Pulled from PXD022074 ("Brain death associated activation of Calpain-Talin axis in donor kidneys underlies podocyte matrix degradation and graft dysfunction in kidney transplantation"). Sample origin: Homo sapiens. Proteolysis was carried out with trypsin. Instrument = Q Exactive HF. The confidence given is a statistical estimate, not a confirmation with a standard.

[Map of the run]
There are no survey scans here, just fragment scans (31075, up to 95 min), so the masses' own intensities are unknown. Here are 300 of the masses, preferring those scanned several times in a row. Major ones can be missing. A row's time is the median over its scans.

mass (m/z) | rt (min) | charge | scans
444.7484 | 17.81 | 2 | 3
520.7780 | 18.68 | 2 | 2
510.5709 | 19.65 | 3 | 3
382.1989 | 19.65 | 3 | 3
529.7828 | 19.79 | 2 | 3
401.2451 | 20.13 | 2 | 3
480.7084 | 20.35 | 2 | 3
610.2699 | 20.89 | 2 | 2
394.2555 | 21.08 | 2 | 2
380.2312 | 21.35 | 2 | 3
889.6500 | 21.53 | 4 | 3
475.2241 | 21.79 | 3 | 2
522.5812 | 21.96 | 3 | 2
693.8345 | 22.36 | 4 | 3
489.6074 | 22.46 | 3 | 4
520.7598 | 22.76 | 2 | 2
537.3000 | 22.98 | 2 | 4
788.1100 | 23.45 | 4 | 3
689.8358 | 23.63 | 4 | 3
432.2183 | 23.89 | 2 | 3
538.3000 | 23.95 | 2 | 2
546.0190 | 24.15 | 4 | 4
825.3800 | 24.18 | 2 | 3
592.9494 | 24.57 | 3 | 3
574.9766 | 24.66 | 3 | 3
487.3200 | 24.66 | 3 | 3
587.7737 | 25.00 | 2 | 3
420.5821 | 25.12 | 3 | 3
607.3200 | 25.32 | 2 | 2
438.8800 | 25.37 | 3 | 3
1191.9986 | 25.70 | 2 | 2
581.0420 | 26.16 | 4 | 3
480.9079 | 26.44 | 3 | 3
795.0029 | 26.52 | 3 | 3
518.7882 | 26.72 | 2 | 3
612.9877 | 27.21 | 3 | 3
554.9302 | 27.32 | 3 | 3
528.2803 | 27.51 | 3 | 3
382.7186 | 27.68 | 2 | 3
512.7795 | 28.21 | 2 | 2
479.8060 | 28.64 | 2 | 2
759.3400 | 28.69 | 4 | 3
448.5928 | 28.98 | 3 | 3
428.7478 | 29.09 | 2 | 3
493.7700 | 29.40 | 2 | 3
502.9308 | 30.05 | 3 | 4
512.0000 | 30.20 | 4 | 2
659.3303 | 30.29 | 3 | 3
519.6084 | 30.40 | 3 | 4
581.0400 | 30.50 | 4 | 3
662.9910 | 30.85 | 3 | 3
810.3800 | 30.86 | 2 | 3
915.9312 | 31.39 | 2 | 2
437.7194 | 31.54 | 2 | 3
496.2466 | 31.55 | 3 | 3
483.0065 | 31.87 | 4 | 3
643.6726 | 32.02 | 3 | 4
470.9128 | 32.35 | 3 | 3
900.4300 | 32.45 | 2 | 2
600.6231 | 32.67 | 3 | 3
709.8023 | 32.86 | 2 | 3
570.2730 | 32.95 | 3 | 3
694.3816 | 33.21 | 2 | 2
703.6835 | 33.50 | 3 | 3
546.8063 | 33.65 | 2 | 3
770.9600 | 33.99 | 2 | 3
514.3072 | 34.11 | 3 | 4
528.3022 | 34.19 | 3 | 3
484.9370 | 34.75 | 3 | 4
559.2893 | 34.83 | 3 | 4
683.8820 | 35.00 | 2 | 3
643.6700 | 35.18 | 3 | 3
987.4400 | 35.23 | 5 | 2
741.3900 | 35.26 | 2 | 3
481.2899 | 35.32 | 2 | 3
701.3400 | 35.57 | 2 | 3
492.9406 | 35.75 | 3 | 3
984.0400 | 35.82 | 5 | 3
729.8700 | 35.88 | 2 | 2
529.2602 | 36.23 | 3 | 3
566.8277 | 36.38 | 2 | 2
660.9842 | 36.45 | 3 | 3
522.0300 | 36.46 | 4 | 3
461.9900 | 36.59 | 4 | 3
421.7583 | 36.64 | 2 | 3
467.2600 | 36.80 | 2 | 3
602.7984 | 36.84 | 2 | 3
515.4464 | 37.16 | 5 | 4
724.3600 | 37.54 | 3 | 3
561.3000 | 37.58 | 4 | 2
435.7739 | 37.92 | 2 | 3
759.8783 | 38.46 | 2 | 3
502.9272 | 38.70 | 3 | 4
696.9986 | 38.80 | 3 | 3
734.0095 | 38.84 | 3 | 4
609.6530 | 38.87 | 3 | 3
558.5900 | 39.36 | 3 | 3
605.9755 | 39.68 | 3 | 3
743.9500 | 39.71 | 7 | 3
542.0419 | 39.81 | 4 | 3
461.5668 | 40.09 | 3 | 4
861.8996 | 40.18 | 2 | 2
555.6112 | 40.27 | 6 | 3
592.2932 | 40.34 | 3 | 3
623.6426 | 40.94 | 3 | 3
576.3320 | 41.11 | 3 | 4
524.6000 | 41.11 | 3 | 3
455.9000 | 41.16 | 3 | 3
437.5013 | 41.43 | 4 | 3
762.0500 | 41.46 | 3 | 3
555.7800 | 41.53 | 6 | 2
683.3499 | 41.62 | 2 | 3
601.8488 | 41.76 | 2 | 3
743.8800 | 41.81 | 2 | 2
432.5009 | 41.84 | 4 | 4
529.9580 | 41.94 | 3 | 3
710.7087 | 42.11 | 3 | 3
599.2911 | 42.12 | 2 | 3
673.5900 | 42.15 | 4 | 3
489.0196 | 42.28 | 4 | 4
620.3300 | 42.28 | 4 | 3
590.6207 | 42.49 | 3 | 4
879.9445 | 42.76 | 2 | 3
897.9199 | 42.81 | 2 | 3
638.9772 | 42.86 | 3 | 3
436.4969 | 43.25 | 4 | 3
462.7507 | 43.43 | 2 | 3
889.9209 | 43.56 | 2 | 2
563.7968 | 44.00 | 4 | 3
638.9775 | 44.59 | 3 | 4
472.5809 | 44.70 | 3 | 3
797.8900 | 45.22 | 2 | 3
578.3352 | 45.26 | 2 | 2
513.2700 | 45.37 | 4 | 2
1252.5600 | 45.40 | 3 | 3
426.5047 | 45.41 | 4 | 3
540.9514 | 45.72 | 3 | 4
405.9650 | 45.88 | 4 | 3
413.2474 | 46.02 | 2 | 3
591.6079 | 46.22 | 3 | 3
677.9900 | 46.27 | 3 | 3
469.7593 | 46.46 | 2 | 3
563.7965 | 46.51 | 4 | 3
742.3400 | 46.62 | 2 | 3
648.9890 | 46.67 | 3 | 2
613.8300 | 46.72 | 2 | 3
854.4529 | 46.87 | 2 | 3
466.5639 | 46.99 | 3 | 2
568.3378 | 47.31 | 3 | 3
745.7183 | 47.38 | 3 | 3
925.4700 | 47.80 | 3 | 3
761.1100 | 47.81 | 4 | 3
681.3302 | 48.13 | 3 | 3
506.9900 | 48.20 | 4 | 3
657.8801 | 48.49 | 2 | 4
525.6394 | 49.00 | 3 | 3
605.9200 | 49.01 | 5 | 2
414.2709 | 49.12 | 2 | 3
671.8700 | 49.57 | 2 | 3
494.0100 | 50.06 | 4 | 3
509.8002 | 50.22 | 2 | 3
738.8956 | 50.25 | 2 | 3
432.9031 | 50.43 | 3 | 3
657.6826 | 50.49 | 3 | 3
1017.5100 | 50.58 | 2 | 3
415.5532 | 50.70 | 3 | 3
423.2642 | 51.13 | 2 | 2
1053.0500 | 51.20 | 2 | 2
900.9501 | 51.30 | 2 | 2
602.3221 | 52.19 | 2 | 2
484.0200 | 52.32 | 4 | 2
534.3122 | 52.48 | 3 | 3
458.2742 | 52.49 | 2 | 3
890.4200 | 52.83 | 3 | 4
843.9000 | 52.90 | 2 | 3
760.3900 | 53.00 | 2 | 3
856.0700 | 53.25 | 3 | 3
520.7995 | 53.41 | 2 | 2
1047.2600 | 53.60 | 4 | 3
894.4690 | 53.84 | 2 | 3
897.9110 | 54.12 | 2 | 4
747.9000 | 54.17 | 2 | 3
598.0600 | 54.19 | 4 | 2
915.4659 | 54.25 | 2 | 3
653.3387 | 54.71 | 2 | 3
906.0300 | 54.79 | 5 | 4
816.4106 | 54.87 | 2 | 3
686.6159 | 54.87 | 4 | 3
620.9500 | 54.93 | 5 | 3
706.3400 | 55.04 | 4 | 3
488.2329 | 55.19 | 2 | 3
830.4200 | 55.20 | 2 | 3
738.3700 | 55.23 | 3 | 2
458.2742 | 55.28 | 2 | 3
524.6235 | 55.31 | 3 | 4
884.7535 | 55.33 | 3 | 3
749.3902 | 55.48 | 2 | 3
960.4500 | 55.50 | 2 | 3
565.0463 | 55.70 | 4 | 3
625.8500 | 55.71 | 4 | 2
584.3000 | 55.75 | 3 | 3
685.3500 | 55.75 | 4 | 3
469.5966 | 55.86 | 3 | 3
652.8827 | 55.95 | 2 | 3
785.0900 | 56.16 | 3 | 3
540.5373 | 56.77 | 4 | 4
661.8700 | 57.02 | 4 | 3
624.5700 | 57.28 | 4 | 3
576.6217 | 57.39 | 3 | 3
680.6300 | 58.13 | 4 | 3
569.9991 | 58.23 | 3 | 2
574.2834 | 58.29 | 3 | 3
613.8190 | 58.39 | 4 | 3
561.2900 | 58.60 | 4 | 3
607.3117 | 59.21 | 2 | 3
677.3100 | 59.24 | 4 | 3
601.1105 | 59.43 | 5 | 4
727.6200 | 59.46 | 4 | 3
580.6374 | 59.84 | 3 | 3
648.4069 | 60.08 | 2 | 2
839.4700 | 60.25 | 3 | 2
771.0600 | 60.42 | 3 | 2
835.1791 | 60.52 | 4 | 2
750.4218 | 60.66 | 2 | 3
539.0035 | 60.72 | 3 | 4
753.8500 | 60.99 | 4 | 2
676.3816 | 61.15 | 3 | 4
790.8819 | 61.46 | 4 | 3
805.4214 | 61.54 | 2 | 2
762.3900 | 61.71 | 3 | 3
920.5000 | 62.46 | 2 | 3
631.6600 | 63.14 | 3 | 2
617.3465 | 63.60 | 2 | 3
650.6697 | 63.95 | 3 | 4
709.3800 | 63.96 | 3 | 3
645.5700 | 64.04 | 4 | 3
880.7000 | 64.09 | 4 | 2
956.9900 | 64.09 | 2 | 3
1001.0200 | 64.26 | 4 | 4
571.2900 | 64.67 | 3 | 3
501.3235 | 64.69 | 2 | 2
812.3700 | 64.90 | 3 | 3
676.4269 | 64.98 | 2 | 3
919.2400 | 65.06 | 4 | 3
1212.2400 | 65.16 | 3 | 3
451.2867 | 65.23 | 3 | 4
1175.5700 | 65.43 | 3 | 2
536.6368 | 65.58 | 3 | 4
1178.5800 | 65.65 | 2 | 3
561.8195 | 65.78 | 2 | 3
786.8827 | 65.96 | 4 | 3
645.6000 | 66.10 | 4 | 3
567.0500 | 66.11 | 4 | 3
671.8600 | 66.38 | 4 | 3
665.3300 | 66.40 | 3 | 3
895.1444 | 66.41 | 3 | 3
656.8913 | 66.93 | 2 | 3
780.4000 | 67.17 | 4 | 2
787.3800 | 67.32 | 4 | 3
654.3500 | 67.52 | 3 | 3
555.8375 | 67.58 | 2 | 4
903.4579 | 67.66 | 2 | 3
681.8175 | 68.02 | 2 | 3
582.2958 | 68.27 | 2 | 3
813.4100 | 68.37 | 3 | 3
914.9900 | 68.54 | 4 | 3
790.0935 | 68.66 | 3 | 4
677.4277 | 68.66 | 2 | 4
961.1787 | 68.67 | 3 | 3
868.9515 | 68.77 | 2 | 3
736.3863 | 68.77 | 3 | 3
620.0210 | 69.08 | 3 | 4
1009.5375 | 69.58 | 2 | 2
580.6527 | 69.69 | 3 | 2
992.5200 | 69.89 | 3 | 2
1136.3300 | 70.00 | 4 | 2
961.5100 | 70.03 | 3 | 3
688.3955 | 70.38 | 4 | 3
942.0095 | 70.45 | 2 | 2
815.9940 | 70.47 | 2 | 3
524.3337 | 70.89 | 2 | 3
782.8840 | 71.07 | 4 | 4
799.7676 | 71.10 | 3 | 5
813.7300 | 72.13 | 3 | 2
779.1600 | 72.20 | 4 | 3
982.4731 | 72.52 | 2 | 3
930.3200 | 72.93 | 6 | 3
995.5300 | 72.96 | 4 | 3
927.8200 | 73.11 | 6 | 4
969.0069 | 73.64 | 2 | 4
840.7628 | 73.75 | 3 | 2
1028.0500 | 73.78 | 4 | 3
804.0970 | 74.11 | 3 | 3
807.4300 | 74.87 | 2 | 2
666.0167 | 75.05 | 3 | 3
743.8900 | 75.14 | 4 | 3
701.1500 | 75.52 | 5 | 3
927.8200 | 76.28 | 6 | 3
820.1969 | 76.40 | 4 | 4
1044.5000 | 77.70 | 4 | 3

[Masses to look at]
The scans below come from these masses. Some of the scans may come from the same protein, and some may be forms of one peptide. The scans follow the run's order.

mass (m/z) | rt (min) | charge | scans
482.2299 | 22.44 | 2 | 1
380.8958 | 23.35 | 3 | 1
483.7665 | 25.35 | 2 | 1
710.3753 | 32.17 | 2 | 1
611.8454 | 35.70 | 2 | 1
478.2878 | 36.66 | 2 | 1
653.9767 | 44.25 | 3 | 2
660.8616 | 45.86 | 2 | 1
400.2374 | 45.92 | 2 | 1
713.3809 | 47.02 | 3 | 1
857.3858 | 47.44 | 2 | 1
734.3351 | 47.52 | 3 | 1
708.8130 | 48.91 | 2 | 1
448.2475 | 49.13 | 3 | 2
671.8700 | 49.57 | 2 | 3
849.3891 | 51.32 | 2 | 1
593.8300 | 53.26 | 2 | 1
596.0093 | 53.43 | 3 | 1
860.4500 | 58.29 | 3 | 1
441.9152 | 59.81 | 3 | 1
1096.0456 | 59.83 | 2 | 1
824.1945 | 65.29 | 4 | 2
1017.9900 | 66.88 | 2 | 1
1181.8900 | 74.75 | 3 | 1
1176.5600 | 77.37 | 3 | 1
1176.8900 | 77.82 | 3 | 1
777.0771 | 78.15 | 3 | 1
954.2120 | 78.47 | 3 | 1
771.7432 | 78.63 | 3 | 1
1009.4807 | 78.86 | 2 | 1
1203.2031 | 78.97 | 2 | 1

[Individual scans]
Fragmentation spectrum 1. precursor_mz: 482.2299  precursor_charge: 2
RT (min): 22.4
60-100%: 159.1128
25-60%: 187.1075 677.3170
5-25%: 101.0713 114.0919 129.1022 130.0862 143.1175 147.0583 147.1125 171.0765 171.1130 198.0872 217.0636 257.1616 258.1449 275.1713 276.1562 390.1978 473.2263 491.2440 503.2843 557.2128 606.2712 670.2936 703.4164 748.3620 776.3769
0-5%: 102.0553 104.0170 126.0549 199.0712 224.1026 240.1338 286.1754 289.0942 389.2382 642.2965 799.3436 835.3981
Best match: QMNSDLQK 98%
Protein: Centromere protein F (CENPF, P49454)
Fragment annotation: 258.14 = y2-NH3, 129.10 = y1-H2O, 147.11 = y1, 473.23 = precursor-H2O^2, 130.09 = y1-NH3, 275.17 = y2, 503.28 = y4, 257.16 = y2-H2O, 101.07 = a1, 835.40 = y7, 799.34 = b7-H2O

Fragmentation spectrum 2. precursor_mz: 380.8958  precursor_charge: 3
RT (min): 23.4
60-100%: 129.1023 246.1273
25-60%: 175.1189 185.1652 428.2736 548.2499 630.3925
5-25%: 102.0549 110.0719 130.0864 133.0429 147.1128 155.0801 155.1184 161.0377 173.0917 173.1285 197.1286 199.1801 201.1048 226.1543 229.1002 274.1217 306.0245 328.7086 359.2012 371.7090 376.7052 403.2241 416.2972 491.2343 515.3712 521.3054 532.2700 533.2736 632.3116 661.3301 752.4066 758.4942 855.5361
Best match: VGEPKDVIRK 99%
Protein: Cytoskeleton-associated protein 5 (CKAP5, Q14008)
Fragment annotation: 129.10 = a2, 428.27 = y7^2, 630.39 = y5, 147.11 = y1, 521.31 = y9^2, 130.09 = y1-NH3, 855.54 = y7, 758.49 = y6, 515.37 = y4, 416.30 = y3, 102.05 = immonium E

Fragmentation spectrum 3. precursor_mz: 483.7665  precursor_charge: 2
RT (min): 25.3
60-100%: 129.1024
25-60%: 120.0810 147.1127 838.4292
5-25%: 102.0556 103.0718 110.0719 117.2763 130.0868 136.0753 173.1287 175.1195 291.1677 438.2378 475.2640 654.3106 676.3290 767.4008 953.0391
Best match: KALSEFGSK 99%
Protein: Cytoskeleton-associated protein 5 (CKAP5, Q14008)
Fragment annotation: 129.10 = y1-H2O, 120.08 = immonium F, 838.43 = y8, 147.11 = y1, 654.31 = y6, 438.24 = y4, 130.09 = y1-NH3, 767.40 = y7, 291.17 = y3, 102.06 = immonium E

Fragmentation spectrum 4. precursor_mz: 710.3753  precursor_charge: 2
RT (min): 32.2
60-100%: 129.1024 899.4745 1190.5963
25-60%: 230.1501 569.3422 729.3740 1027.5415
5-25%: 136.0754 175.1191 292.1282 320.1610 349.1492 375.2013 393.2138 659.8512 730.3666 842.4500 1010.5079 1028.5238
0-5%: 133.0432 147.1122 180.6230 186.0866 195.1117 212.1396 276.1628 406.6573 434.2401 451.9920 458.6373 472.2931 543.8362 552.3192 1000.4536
Best match: TKYQGIC[+57.0215]PPVTR 99%
Protein: Angiotensin-converting enzyme (ACE, P12821)
Fragment annotation: 899.47 = y8, 1190.60 = y10, 1027.54 = y9, 729.37 = y6, 230.15 = b2, 569.34 = y5, 136.08 = immonium Y, 393.21 = b3, 375.20 = b3-H2O, 842.45 = y7, 659.85 = y11^2, 175.12 = y1, 1010.51 = y9-NH3, 349.15 = int YQG, 292.13 = int YQ, 552.32 = y5-NH3, 195.11 = int PP, 186.09 = int QG, 212.14 = b2-H2O, 276.16 = y2, 472.29 = y4, 133.04 = immonium C(cam)

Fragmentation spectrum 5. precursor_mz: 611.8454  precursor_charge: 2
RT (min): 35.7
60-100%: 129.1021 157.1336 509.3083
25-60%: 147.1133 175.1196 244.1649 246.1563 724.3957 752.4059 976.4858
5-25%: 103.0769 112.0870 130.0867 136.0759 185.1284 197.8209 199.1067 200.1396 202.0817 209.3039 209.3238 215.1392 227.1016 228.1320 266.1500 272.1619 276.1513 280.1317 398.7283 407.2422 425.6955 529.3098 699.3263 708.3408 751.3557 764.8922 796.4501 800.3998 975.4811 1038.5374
Best match: AISNLTNPPAPK 99%
Protein: Chloride channel protein ClC-Kb (CLCNKB, P51801) (or a close relative)
Fragment annotation: 509.31 = y5, 157.13 = a2, 129.10 = y1-H2O, 724.40 = y7, 244.16 = y2, 147.11 = y1, 185.13 = b2, 1038.54 = y10, 215.14 = int LT, 266.15 = int PPA, 202.08 = int SN, 200.14 = int NL-CO, 272.16 = b3, 130.09 = y1-NH3, 228.13 = int NL

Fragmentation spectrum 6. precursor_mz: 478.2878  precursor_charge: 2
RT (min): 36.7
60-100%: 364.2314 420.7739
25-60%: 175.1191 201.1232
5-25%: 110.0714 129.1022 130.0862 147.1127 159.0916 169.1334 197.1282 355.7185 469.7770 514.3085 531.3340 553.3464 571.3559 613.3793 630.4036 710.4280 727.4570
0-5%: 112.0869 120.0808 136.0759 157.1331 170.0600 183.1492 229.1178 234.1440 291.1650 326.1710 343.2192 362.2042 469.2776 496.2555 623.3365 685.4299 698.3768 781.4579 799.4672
Best match: DLPVSLRR 99%
Protein: Angiotensin-converting enzyme (ACE, P12821)
Fragment annotation: 364.23 = y6^2, 420.77 = y7^2, 201.12 = a2, 175.12 = y1, 355.72 = y6-NH3^2, 727.46 = y6, 514.31 = y4-NH3, 169.13 = int PV-CO, 553.35 = int PVSLR, 710.43 = y6-NH3, 531.33 = y4, 197.13 = int PV, 630.40 = y5, 469.78 = precursor-NH3^2, 613.38 = y5-NH3, 781.46 = b7, 229.12 = b2, 112.09 = immonium R-NH3, 469.28 = precursor-H2O^2, 326.17 = b3

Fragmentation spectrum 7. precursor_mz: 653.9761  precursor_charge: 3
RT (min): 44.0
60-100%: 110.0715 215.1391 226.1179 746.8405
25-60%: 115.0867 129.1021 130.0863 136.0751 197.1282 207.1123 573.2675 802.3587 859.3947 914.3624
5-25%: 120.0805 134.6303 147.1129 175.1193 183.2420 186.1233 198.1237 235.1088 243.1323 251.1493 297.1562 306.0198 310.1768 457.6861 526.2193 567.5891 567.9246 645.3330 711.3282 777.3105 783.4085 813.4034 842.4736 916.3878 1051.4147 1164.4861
Best match: ELPQASGLLHHC[+57.0215]C[+57.0215]FYK 99%
Protein: Amine oxidase [copper-containing] 3 (AOC3, Q16853)
Fragment annotation: 215.14 = a2, 226.12 = int PQ, 746.84 = y12^2, 110.07 = immonium H, 802.36 = y13-NH3^2, 129.10 = y1-H2O, 914.36 = y6, 136.08 = immonium Y, 573.27 = y14^3, 130.09 = y1-NH3, 859.39 = y14^2, 457.69 = y6^2, 310.18 = y2, 147.11 = y1, 1164.49 = y8, 526.22 = y7^2, 711.33 = y11^2, 1051.41 = y7, 243.13 = b2, 198.12 = int PQ-CO, 777.31 = y5, 251.15 = int LH, 120.08 = immonium F, 297.16 = int PQA

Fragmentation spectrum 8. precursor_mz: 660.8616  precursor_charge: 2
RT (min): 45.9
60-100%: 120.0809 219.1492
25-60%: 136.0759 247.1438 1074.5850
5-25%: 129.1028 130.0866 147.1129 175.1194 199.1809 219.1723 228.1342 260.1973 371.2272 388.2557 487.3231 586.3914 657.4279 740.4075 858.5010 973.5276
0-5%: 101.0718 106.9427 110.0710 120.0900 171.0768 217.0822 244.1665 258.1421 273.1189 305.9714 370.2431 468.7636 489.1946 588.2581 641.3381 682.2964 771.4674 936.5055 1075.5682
Best match: FVTDSNAVVQLK 99%
Protein: Cytoskeleton-associated protein 5 (CKAP5, Q14008)
Fragment annotation: 219.15 = a2, 120.08 = immonium F, 1074.59 = y10, 247.14 = b2, 487.32 = y4, 129.10 = y1-H2O, 388.26 = y3, 586.39 = y5, 147.11 = y1, 973.53 = y9, 858.50 = y8, 228.13 = int VQ, 130.09 = y1-NH3, 260.20 = y2, 657.43 = y6, 371.23 = y3-NH3, 217.08 = int TD, 370.24 = y3-H2O, 101.07 = immonium Q, 273.12 = int SNA, 771.47 = y7

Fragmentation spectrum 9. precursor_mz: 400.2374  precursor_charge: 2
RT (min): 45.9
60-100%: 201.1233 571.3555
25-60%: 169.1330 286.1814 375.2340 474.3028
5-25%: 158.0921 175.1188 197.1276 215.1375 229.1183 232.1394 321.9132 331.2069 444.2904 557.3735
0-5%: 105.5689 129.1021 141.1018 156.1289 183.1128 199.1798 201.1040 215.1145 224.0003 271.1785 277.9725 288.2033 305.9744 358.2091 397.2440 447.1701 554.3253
Against scan 6, this peptide measures about 156.10 Da lighter. Recurring here: scan 6's b2 and y1. Shifted by that mass, divided by the ion's charge: that scan's y4 to 375.23 (y3 here), y5 to 474.30 (y4 here), y6 to 571.36 (y5 here), y6^2 to 286.18 (y5^2 here).
Best match: DLPVSLR 99%
Protein: Angiotensin-converting enzyme (ACE, P12821)
Fragment annotation: 201.12 = a2, 571.36 = y5, 286.18 = y5^2, 375.23 = y3, 474.30 = y4, 169.13 = int PV-CO, 175.12 = y1, 197.13 = int PV, 158.09 = y1-NH3, 229.12 = b2, 358.21 = y3-NH3, 554.33 = y5-NH3, 271.18 = y2-NH3, 288.20 = y2, 397.24 = int LPVS

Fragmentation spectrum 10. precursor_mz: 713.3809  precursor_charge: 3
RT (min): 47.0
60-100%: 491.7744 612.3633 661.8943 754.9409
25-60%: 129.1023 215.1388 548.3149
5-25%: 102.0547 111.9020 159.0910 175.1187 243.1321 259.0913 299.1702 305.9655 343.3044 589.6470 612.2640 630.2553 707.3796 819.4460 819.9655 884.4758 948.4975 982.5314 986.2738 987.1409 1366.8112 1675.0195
Best match: ELEEEWVKLPTSAPRPTR 90%
Protein: Cytoskeleton-associated protein 5 (CKAP5, Q14008)
Fragment annotation: 612.36 = y11^2, 491.77 = y9^2, 661.89 = y12^2, 754.94 = y13^2, 215.14 = a2, 548.31 = y10^2, 707.38 = precursor-H2O^3, 259.09 = int EE, 948.50 = y16^2, 982.53 = y9, 102.05 = a1, 175.12 = y1, 243.13 = b2, 819.45 = y14^2, 159.09 = immonium W, 630.26 = b5

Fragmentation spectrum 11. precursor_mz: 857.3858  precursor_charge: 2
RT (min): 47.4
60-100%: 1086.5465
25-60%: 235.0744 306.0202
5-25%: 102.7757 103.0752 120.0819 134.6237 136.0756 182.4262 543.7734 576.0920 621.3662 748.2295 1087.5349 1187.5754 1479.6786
Best match: SM[+15.9949]YETPSLEQDLER 60%; alternatively none of these 40%
Protein: Angiotensin-converting enzyme (ACE, P12821), if the peptide is right
Fragment annotation: 1086.55 = y9, 235.07 = b2, 1187.58 = y10, 1479.68 = y12, 136.08 = immonium Y, 543.77 = y9^2

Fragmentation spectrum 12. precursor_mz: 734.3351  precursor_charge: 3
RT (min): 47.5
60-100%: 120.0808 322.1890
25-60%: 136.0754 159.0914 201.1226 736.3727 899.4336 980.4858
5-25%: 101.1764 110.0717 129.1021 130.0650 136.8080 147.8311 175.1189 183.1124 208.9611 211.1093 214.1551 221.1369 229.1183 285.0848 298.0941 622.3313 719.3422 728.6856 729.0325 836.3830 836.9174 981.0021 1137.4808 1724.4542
Best match: EVVC[+57.0215]HASAWDFYNGKDFR 90%
Protein: Angiotensin-converting enzyme (ACE, P12821)
Fragment annotation: 322.19 = y2, 120.08 = immonium F, 136.08 = immonium Y, 201.12 = a2, 736.37 = y6, 159.09 = immonium W, 899.43 = y7, 229.12 = b2, 110.07 = immonium H, 175.12 = y1, 622.33 = y5, 719.34 = y6-NH3, 298.09 = int C[+57.0215]H, 1137.48 = b10-H2O, 211.11 = b2-H2O

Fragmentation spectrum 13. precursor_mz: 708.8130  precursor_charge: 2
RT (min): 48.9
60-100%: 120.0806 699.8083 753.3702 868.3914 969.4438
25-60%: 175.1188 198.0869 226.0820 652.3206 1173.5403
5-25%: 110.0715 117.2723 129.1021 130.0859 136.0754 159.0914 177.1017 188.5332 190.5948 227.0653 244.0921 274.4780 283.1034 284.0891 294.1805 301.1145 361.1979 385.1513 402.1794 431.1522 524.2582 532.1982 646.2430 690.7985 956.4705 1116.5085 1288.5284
Best match: QDGFTDTGAYWR 99%
Protein: Angiotensin-converting enzyme (ACE, P12821)
Fragment annotation: 753.37 = y6, 120.08 = immonium F, 969.44 = y8, 699.81 = precursor-H2O^2, 868.39 = y7, 652.32 = y5, 1173.54 = y10, 175.12 = y1, 226.08 = b2-H2O, 227.07 = b2-NH3, 361.20 = y2, 301.11 = b3, 244.09 = b2, 283.10 = b3-H2O, 524.26 = y3, 646.24 = b6-H2O, 136.08 = immonium Y, 1116.51 = y9, 431.15 = b4-NH3, 532.20 = b5-NH3, 159.09 = immonium W, 284.09 = b3-NH3

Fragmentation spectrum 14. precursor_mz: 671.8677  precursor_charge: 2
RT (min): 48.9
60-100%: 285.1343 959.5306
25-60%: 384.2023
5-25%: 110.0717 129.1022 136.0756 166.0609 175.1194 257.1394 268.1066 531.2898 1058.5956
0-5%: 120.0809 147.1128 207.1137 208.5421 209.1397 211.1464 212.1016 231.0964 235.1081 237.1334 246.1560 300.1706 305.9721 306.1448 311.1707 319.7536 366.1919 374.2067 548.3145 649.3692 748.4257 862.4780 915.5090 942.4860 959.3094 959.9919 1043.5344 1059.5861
Best match: FHVPNVTPYIR 99%
Protein: Angiotensin-converting enzyme (ACE, P12821)
Fragment annotation: 285.13 = b2, 959.53 = y8, 384.20 = b3, 1058.60 = y9, 175.12 = y1, 136.08 = immonium Y, 257.14 = a2, 110.07 = immonium H, 531.29 = y4-NH3, 120.08 = immonium F, 548.31 = y4, 209.14 = int HV-CO, 212.10 = int PN, 311.17 = int VPN, 862.48 = y7, 237.13 = int HV, 649.37 = y5, 374.21 = int PYI, 366.19 = b3-H2O, 748.43 = y6

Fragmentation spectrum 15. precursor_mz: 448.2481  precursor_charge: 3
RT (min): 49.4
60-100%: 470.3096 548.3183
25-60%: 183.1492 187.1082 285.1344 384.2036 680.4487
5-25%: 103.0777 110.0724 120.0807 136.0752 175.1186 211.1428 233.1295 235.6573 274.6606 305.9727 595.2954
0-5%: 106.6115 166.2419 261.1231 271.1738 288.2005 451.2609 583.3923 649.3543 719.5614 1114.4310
The same neutral mass as scan 14, at another charge and at about the same time. The peaks in common include that scan's b2, b3, y1, y4 and y5.
Best match: FHVPNVTPYIR 99%
Protein: Angiotensin-converting enzyme (ACE, P12821)
Fragment annotation: 548.32 = y4, 384.20 = b3, 285.13 = b2, 175.12 = y1, 595.30 = b5, 120.08 = immonium F, 274.66 = y4^2, 136.08 = immonium Y, 233.13 = int PY-CO, 110.07 = immonium H, 649.35 = y5, 261.12 = int PY, 271.17 = y2-NH3, 451.26 = y3, 288.20 = y2

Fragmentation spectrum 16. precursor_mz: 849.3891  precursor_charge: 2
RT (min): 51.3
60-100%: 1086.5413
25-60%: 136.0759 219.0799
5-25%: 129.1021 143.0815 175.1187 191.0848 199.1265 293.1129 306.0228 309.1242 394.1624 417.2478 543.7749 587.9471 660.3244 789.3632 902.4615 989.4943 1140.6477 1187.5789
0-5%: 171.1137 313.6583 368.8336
Best match: SMYETPSLEQDLER 99%
Protein: Angiotensin-converting enzyme (ACE, P12821)
Fragment annotation: 1086.54 = y9, 136.08 = immonium Y, 219.08 = b2, 293.11 = int YE, 175.12 = y1, 191.08 = a2, 1187.58 = y10, 543.77 = y9^2, 394.16 = int YET, 902.46 = y7, 660.32 = y5, 789.36 = y6, 989.49 = y8, 417.25 = y3

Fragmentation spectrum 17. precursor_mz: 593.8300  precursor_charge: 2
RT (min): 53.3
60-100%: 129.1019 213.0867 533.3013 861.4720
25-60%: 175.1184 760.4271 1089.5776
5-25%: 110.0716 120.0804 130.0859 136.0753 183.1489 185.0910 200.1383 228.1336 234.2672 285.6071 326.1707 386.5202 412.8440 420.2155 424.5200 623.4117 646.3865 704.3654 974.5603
Best match: PDLTNILASSR 99%
Protein: Angiotensin-converting enzyme (ACE, P12821)
Fragment annotation: 213.09 = b2, 861.47 = y8, 533.30 = y5, 760.43 = y7, 1089.58 = y10, 175.12 = y1, 646.39 = y6, 974.56 = y9, 420.22 = y4, 200.14 = int NI-CO, 228.13 = int NI, 326.17 = b3, 185.09 = a2

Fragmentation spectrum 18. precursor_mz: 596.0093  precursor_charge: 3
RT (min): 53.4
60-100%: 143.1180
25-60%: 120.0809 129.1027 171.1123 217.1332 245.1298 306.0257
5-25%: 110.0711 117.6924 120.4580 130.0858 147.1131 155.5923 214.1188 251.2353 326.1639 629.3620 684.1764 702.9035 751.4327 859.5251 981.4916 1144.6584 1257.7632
Best match: AVNPFLADVDKLKLDK 90%
Protein: Cytoskeleton-associated protein 5 (CKAP5, Q14008)
Fragment annotation: 143.12 = a2, 129.10 = y1-H2O, 171.11 = b2, 120.08 = immonium F, 245.13 = int PF, 217.13 = int PF-CO, 751.43 = y13^2, 1144.66 = y10, 702.90 = y12^2, 629.36 = y11^2, 130.09 = y1-NH3, 859.53 = y7, 1257.76 = y11, 147.11 = y1, 214.12 = int VN

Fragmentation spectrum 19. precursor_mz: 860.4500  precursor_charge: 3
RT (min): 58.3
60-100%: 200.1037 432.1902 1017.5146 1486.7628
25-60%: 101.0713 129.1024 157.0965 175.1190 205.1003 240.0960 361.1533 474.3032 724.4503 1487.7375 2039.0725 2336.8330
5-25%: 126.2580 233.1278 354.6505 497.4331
Best match: unassigned

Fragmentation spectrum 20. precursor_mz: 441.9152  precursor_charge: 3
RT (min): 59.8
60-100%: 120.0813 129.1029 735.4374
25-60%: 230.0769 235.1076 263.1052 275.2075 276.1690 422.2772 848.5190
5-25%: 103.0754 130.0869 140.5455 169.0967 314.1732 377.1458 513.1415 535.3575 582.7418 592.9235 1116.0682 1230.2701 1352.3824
Best match: VNDFLAEIFKK 99%
Protein: Cytoskeleton-associated protein 5 (CKAP5, Q14008)
Fragment annotation: 120.08 = immonium F, 129.10 = y1-H2O, 735.44 = y6, 848.52 = y7, 275.21 = y2, 230.08 = int ND, 422.28 = y3, 276.17 = int FK, 377.15 = int NDF, 535.36 = y4, 130.09 = y1-NH3

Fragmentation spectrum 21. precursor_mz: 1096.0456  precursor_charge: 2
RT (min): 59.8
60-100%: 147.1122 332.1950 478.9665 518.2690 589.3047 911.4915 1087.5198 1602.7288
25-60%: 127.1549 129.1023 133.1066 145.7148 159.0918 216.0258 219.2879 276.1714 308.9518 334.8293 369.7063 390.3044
Best match: RQEEAALLSQEFAEAWGQK 90%
Protein: Angiotensin-converting enzyme (ACE, P12821)
Fragment annotation: 518.27 = y4, 332.20 = y3, 589.30 = y5, 1087.52 = precursor-NH3^2, 911.49 = b8, 147.11 = y1, 159.09 = immonium W, 129.10 = y1-H2O

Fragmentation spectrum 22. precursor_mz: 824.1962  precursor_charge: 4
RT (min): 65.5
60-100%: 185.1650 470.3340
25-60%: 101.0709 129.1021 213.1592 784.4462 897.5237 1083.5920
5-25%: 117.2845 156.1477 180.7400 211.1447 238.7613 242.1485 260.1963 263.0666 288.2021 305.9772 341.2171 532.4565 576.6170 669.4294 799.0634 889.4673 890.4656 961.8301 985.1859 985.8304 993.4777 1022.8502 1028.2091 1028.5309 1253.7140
Best match: VLQAGSSRPWQEVLKDM[+15.9949]VGLDALDAQPLLK 90%
Protein: Angiotensin-converting enzyme (ACE, P12821)
Fragment annotation: 185.17 = a2, 470.33 = y4, 101.07 = immonium Q, 784.45 = y7, 1083.59 = y10, 213.16 = b2, 129.10 = y1-H2O, 897.52 = y8, 669.43 = y6, 341.22 = b3, 889.47 = b16-NH3^2, 242.15 = int LQ, 985.19 = y27^3, 1253.71 = y12, 211.14 = int PL, 260.20 = y2, 263.07 = int DM[+15.9949]

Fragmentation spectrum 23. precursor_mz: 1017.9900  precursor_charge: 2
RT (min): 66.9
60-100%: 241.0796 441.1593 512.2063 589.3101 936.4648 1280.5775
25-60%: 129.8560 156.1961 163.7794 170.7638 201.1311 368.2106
Best match: QEEAALLSQEFAEAWGQK 60%; alternatively none of these 40%
Protein: Angiotensin-converting enzyme (ACE, P12821), if the peptide is right
Fragment annotation: 1280.58 = y11, 441.16 = b4-NH3, 936.46 = y8, 512.21 = b5-NH3, 241.08 = b2-NH3, 589.31 = y5

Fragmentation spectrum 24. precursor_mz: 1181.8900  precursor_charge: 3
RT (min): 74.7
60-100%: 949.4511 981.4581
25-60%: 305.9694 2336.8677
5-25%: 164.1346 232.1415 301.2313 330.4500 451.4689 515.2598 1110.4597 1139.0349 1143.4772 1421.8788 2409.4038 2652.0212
Best match: VAEEFFTSLELSPMPPEFWEGSM[+15.9949]LEKPADGR isolated at M+1 45%; alternatively VAEEFFTSLELSPMP[+15.9949]PEFWEGSMLEKPADGR isolated at M+1 5%; alternatively VAEEFFTSLELSPMPP[+15.9949]EFWEGSMLEKPADGR isolated at M+1 5%; alternatively none of these 45%
Too few site-determining ions to place the modification firmly.
Protein: Angiotensin-converting enzyme (ACE, P12821), if the peptide is right
Fragment annotation for the leading candidate: 949.45 = y17-CH4SO^2, 981.46 = y17^2, 515.26 = y5, 1139.03 = y20^2, 232.14 = y2

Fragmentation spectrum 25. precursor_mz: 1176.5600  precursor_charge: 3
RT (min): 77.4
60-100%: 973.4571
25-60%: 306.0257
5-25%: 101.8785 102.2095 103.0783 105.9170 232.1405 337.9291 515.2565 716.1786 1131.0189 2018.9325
Best match: VAEEFFTSLELSPMPPEFWEGSMLEKPADGR isolated at M+1 60%; alternatively none of these 40%
Protein: Angiotensin-converting enzyme (ACE, P12821), if the peptide is right
Fragment annotation: 973.46 = y17^2, 232.14 = y2, 1131.02 = y20^2, 515.26 = y5

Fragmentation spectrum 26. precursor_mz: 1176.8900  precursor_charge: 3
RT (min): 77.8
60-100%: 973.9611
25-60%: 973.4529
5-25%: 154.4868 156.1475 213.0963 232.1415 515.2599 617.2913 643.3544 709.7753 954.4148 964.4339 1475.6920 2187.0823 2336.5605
Best match: VAEEFFTSLELSPMPPEFWEGSMLEKPADGR isolated at M+2 60%; alternatively none of these 40%
Protein: Angiotensin-converting enzyme (ACE, P12821), if the peptide is right
Fragment annotation: 973.96 = y17^2 M+1, 973.45 = y17^2, 515.26 = y5, 232.14 = y2, 1475.69 = y13, 643.35 = y6

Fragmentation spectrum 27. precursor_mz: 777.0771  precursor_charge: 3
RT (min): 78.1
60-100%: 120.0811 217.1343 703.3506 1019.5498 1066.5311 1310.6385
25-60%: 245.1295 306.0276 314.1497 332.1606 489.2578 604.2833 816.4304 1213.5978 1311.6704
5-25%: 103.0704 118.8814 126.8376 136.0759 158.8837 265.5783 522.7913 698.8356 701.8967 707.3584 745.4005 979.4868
Best match: M[+15.9949]ALDKIAFIPFSYLVDQWR 99%
Protein: Angiotensin-converting enzyme (ACE, P12821)
Fragment annotation: 1066.53 = y8, 120.08 = immonium F, 1019.55 = b9, 1310.64 = y10, 703.35 = y5, 816.43 = y6, 245.13 = y3^2, 489.26 = y3, 314.15 = b3-H2O, 604.28 = y4, 332.16 = b3, 1213.60 = y9, 979.49 = y7, 136.08 = immonium Y

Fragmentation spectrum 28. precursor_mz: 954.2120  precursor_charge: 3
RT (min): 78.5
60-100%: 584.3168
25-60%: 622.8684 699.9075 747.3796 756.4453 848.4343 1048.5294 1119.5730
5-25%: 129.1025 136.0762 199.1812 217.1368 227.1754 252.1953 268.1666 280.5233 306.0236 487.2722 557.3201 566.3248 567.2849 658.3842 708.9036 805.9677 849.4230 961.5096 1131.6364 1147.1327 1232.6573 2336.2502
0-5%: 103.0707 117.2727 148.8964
Best match: LLATSKPVYSALATLVLASITYPPSAGR 90%
Protein: Chloride channel protein ClC-Kb (CLCNKB, P51801)
Fragment annotation: 584.32 = y6, 699.91 = b14-H2O^2, 848.43 = y8, 747.38 = y7, 622.87 = b12^2, 1119.57 = y11, 1048.53 = y10, 756.45 = b15-H2O^2, 708.90 = b14^2, 557.32 = b11-H2O^2, 961.51 = y9, 1131.64 = b11, 227.18 = b2, 1232.66 = y12, 566.32 = b11^2, 567.28 = y6-NH3, 805.97 = b16-H2O^2, 658.38 = b13^2, 199.18 = a2, 136.08 = immonium Y

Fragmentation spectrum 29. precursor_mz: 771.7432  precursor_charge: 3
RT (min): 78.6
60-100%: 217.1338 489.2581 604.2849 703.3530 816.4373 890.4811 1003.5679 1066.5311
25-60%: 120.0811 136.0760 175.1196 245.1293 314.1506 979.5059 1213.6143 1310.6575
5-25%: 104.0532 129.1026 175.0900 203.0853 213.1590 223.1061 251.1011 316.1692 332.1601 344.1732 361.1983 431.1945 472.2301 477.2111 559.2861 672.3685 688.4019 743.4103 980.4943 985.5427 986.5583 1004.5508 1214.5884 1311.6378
Against scan 27, the neutral mass is about 16.00 Da lighter. Recurring here: scan 27's y3^2, y4, y5, y6, y7, y8, y9 and y10. Moved by the same mass: that scan's b9 to 1003.57.
Best match: MALDKIAFIPFSYLVDQWR 99%
Protein: Angiotensin-converting enzyme (ACE, P12821)
Fragment annotation: 703.35 = y5, 1066.53 = y8, 1003.57 = b9, 816.44 = y6, 489.26 = y3, 604.28 = y4, 890.48 = b8, 1310.66 = y10, 314.15 = int PFS-H2O, 136.08 = immonium Y, 245.13 = y3^2, 1213.61 = y9, 979.51 = y7, 120.08 = immonium F, 175.12 = y1, 332.16 = int PFS, 672.37 = b6, 175.09 = a2, 223.11 = int SY-CO, 203.09 = b2, 344.17 = y2-NH3, 361.20 = y2, 431.19 = b4, 472.23 = y3-NH3, 104.05 = immonium M, 316.17 = b3, 251.10 = int SY, 559.29 = b5, 743.41 = b7, 985.54 = b9-H2O, 213.16 = int LV

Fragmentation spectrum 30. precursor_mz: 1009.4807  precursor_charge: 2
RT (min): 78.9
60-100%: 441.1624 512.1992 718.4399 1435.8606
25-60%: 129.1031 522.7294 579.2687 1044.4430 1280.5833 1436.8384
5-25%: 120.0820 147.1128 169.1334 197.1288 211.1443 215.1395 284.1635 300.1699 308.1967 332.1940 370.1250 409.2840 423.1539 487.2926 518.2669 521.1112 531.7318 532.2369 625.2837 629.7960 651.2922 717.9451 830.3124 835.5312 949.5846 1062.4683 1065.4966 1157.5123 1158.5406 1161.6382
Best match: [-17.0265]-QEEAALLSQEFAEAWGQK 99%
Protein: Angiotensin-converting enzyme (ACE, P12821)
Fragment annotation: 441.16 = b4, 512.20 = b5, 129.10 = y1-H2O, 1280.58 = y11, 332.19 = y3, 370.13 = b3, 147.11 = y1, 625.28 = b6, 120.08 = immonium F, 1065.50 = y9, 423.15 = b4-H2O

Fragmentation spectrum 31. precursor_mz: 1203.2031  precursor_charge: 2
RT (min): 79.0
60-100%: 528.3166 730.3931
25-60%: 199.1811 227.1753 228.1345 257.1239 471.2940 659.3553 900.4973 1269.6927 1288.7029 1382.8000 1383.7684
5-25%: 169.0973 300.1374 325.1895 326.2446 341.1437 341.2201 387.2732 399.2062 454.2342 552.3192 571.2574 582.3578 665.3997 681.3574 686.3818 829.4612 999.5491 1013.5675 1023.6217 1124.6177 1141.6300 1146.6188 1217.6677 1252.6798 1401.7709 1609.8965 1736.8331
Best match: ILVQQTLNILQQLAVAMGPNIK 99%
Protein: Cytoskeleton-associated protein 5 (CKAP5, Q14008)
Fragment annotation: 730.39 = y7, 528.32 = y5, 227.18 = b2, 659.36 = y6, 1382.80 = y13, 900.50 = y9, 228.13 = int VQ, 471.29 = y4, 1269.69 = y12, 199.18 = a2, 257.12 = int QQ, 665.40 = b6-H2O, 829.46 = y8, 1609.90 = y15, 1252.68 = y12-NH3, 1141.63 = y11, 1023.62 = b9, 341.22 = int LVQ, 582.36 = b5, 325.19 = int PNI, 326.24 = b3, 1124.62 = y11-NH3

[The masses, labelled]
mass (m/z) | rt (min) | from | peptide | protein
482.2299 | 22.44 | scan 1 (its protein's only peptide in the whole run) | QMNSDLQK | CENPF (rests on one peptide)
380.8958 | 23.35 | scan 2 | VGEPKDVIRK | CKAP5
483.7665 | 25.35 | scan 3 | KALSEFGSK | CKAP5
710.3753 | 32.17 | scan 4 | TKYQGIC[+57.0215]PPVTR | ACE
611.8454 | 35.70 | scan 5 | AISNLTNPPAPK | CLCNKB (or a close relative)
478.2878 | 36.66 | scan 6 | DLPVSLRR | ACE
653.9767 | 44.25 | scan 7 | ELPQASGLLHHC[+57.0215]C[+57.0215]FYK | AOC3
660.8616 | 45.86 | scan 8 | FVTDSNAVVQLK | CKAP5
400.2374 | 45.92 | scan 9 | DLPVSLR | ACE
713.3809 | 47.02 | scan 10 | ELEEEWVKLPTSAPRPTR | CKAP5
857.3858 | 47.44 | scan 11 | SM[+15.9949]YETPSLEQDLER (uncertain) | ACE, if the peptide is right
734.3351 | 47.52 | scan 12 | EVVC[+57.0215]HASAWDFYNGKDFR | ACE
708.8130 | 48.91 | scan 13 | QDGFTDTGAYWR | ACE
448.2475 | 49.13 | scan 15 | FHVPNVTPYIR | ACE
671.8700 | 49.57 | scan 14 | FHVPNVTPYIR | ACE
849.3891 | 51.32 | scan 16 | SMYETPSLEQDLER | ACE
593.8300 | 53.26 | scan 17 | PDLTNILASSR | ACE
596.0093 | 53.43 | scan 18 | AVNPFLADVDKLKLDK | CKAP5
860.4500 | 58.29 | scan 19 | unknown | -
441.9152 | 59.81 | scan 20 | VNDFLAEIFKK | CKAP5
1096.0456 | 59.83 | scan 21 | RQEEAALLSQEFAEAWGQK | ACE
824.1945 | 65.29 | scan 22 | VLQAGSSRPWQEVLKDM[+15.9949]VGLDALDAQPLLK | ACE
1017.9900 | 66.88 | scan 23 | QEEAALLSQEFAEAWGQK (uncertain) | ACE, if the peptide is right
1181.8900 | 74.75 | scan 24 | VAEEFFTSLELSPMPPEFWEGSM[+15.9949]LEKPADGR isolated at M+1 (only a guess) | ACE, if the peptide is right
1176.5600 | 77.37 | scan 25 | VAEEFFTSLELSPMPPEFWEGSMLEKPADGR isolated at M+1 (uncertain) | ACE, if the peptide is right
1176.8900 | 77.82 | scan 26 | VAEEFFTSLELSPMPPEFWEGSMLEKPADGR isolated at M+2 (uncertain) | ACE, if the peptide is right
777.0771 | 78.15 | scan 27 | M[+15.9949]ALDKIAFIPFSYLVDQWR | ACE
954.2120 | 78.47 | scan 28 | LLATSKPVYSALATLVLASITYPPSAGR | CLCNKB
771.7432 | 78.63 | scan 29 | MALDKIAFIPFSYLVDQWR | ACE
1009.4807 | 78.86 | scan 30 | [-17.0265]-QEEAALLSQEFAEAWGQK | ACE
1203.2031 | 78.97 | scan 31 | ILVQQTLNILQQLAVAMGPNIK | CKAP5

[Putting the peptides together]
- Scans 2, 3, 8, 10, 18, 20 and 31: 7 peptides of Cytoskeleton-associated protein 5 (CKAP5, Q14008). These scans cover residues 56-67, 150-158, 213-230, 474-489, 915-936, 1298-1307 and 1829-1839 of its 2032 residues.
- Scans 4, 6, 9, 12, 13, 14, 15, 16, 17, 21, 22, 27, 29 and 30: 12 peptides of Angiotensin-converting enzyme (ACE, P12821). These scans cover residues 82-100, 170-180, 217-228, 403-410, 497-508, 519-529, 572-601, 827-840, 954-971 and 1055-1073 of its 1306 residues. Scans 11, 23, 24, 25 and 26 may belong here too.
- Scans 5 and 28: 2 peptides of Chloride channel protein ClC-Kb (CLCNKB, P51801). These scans cover residues 319-346 and 676-687 of its 687 residues. 1 of the peptides could also come from a close relative.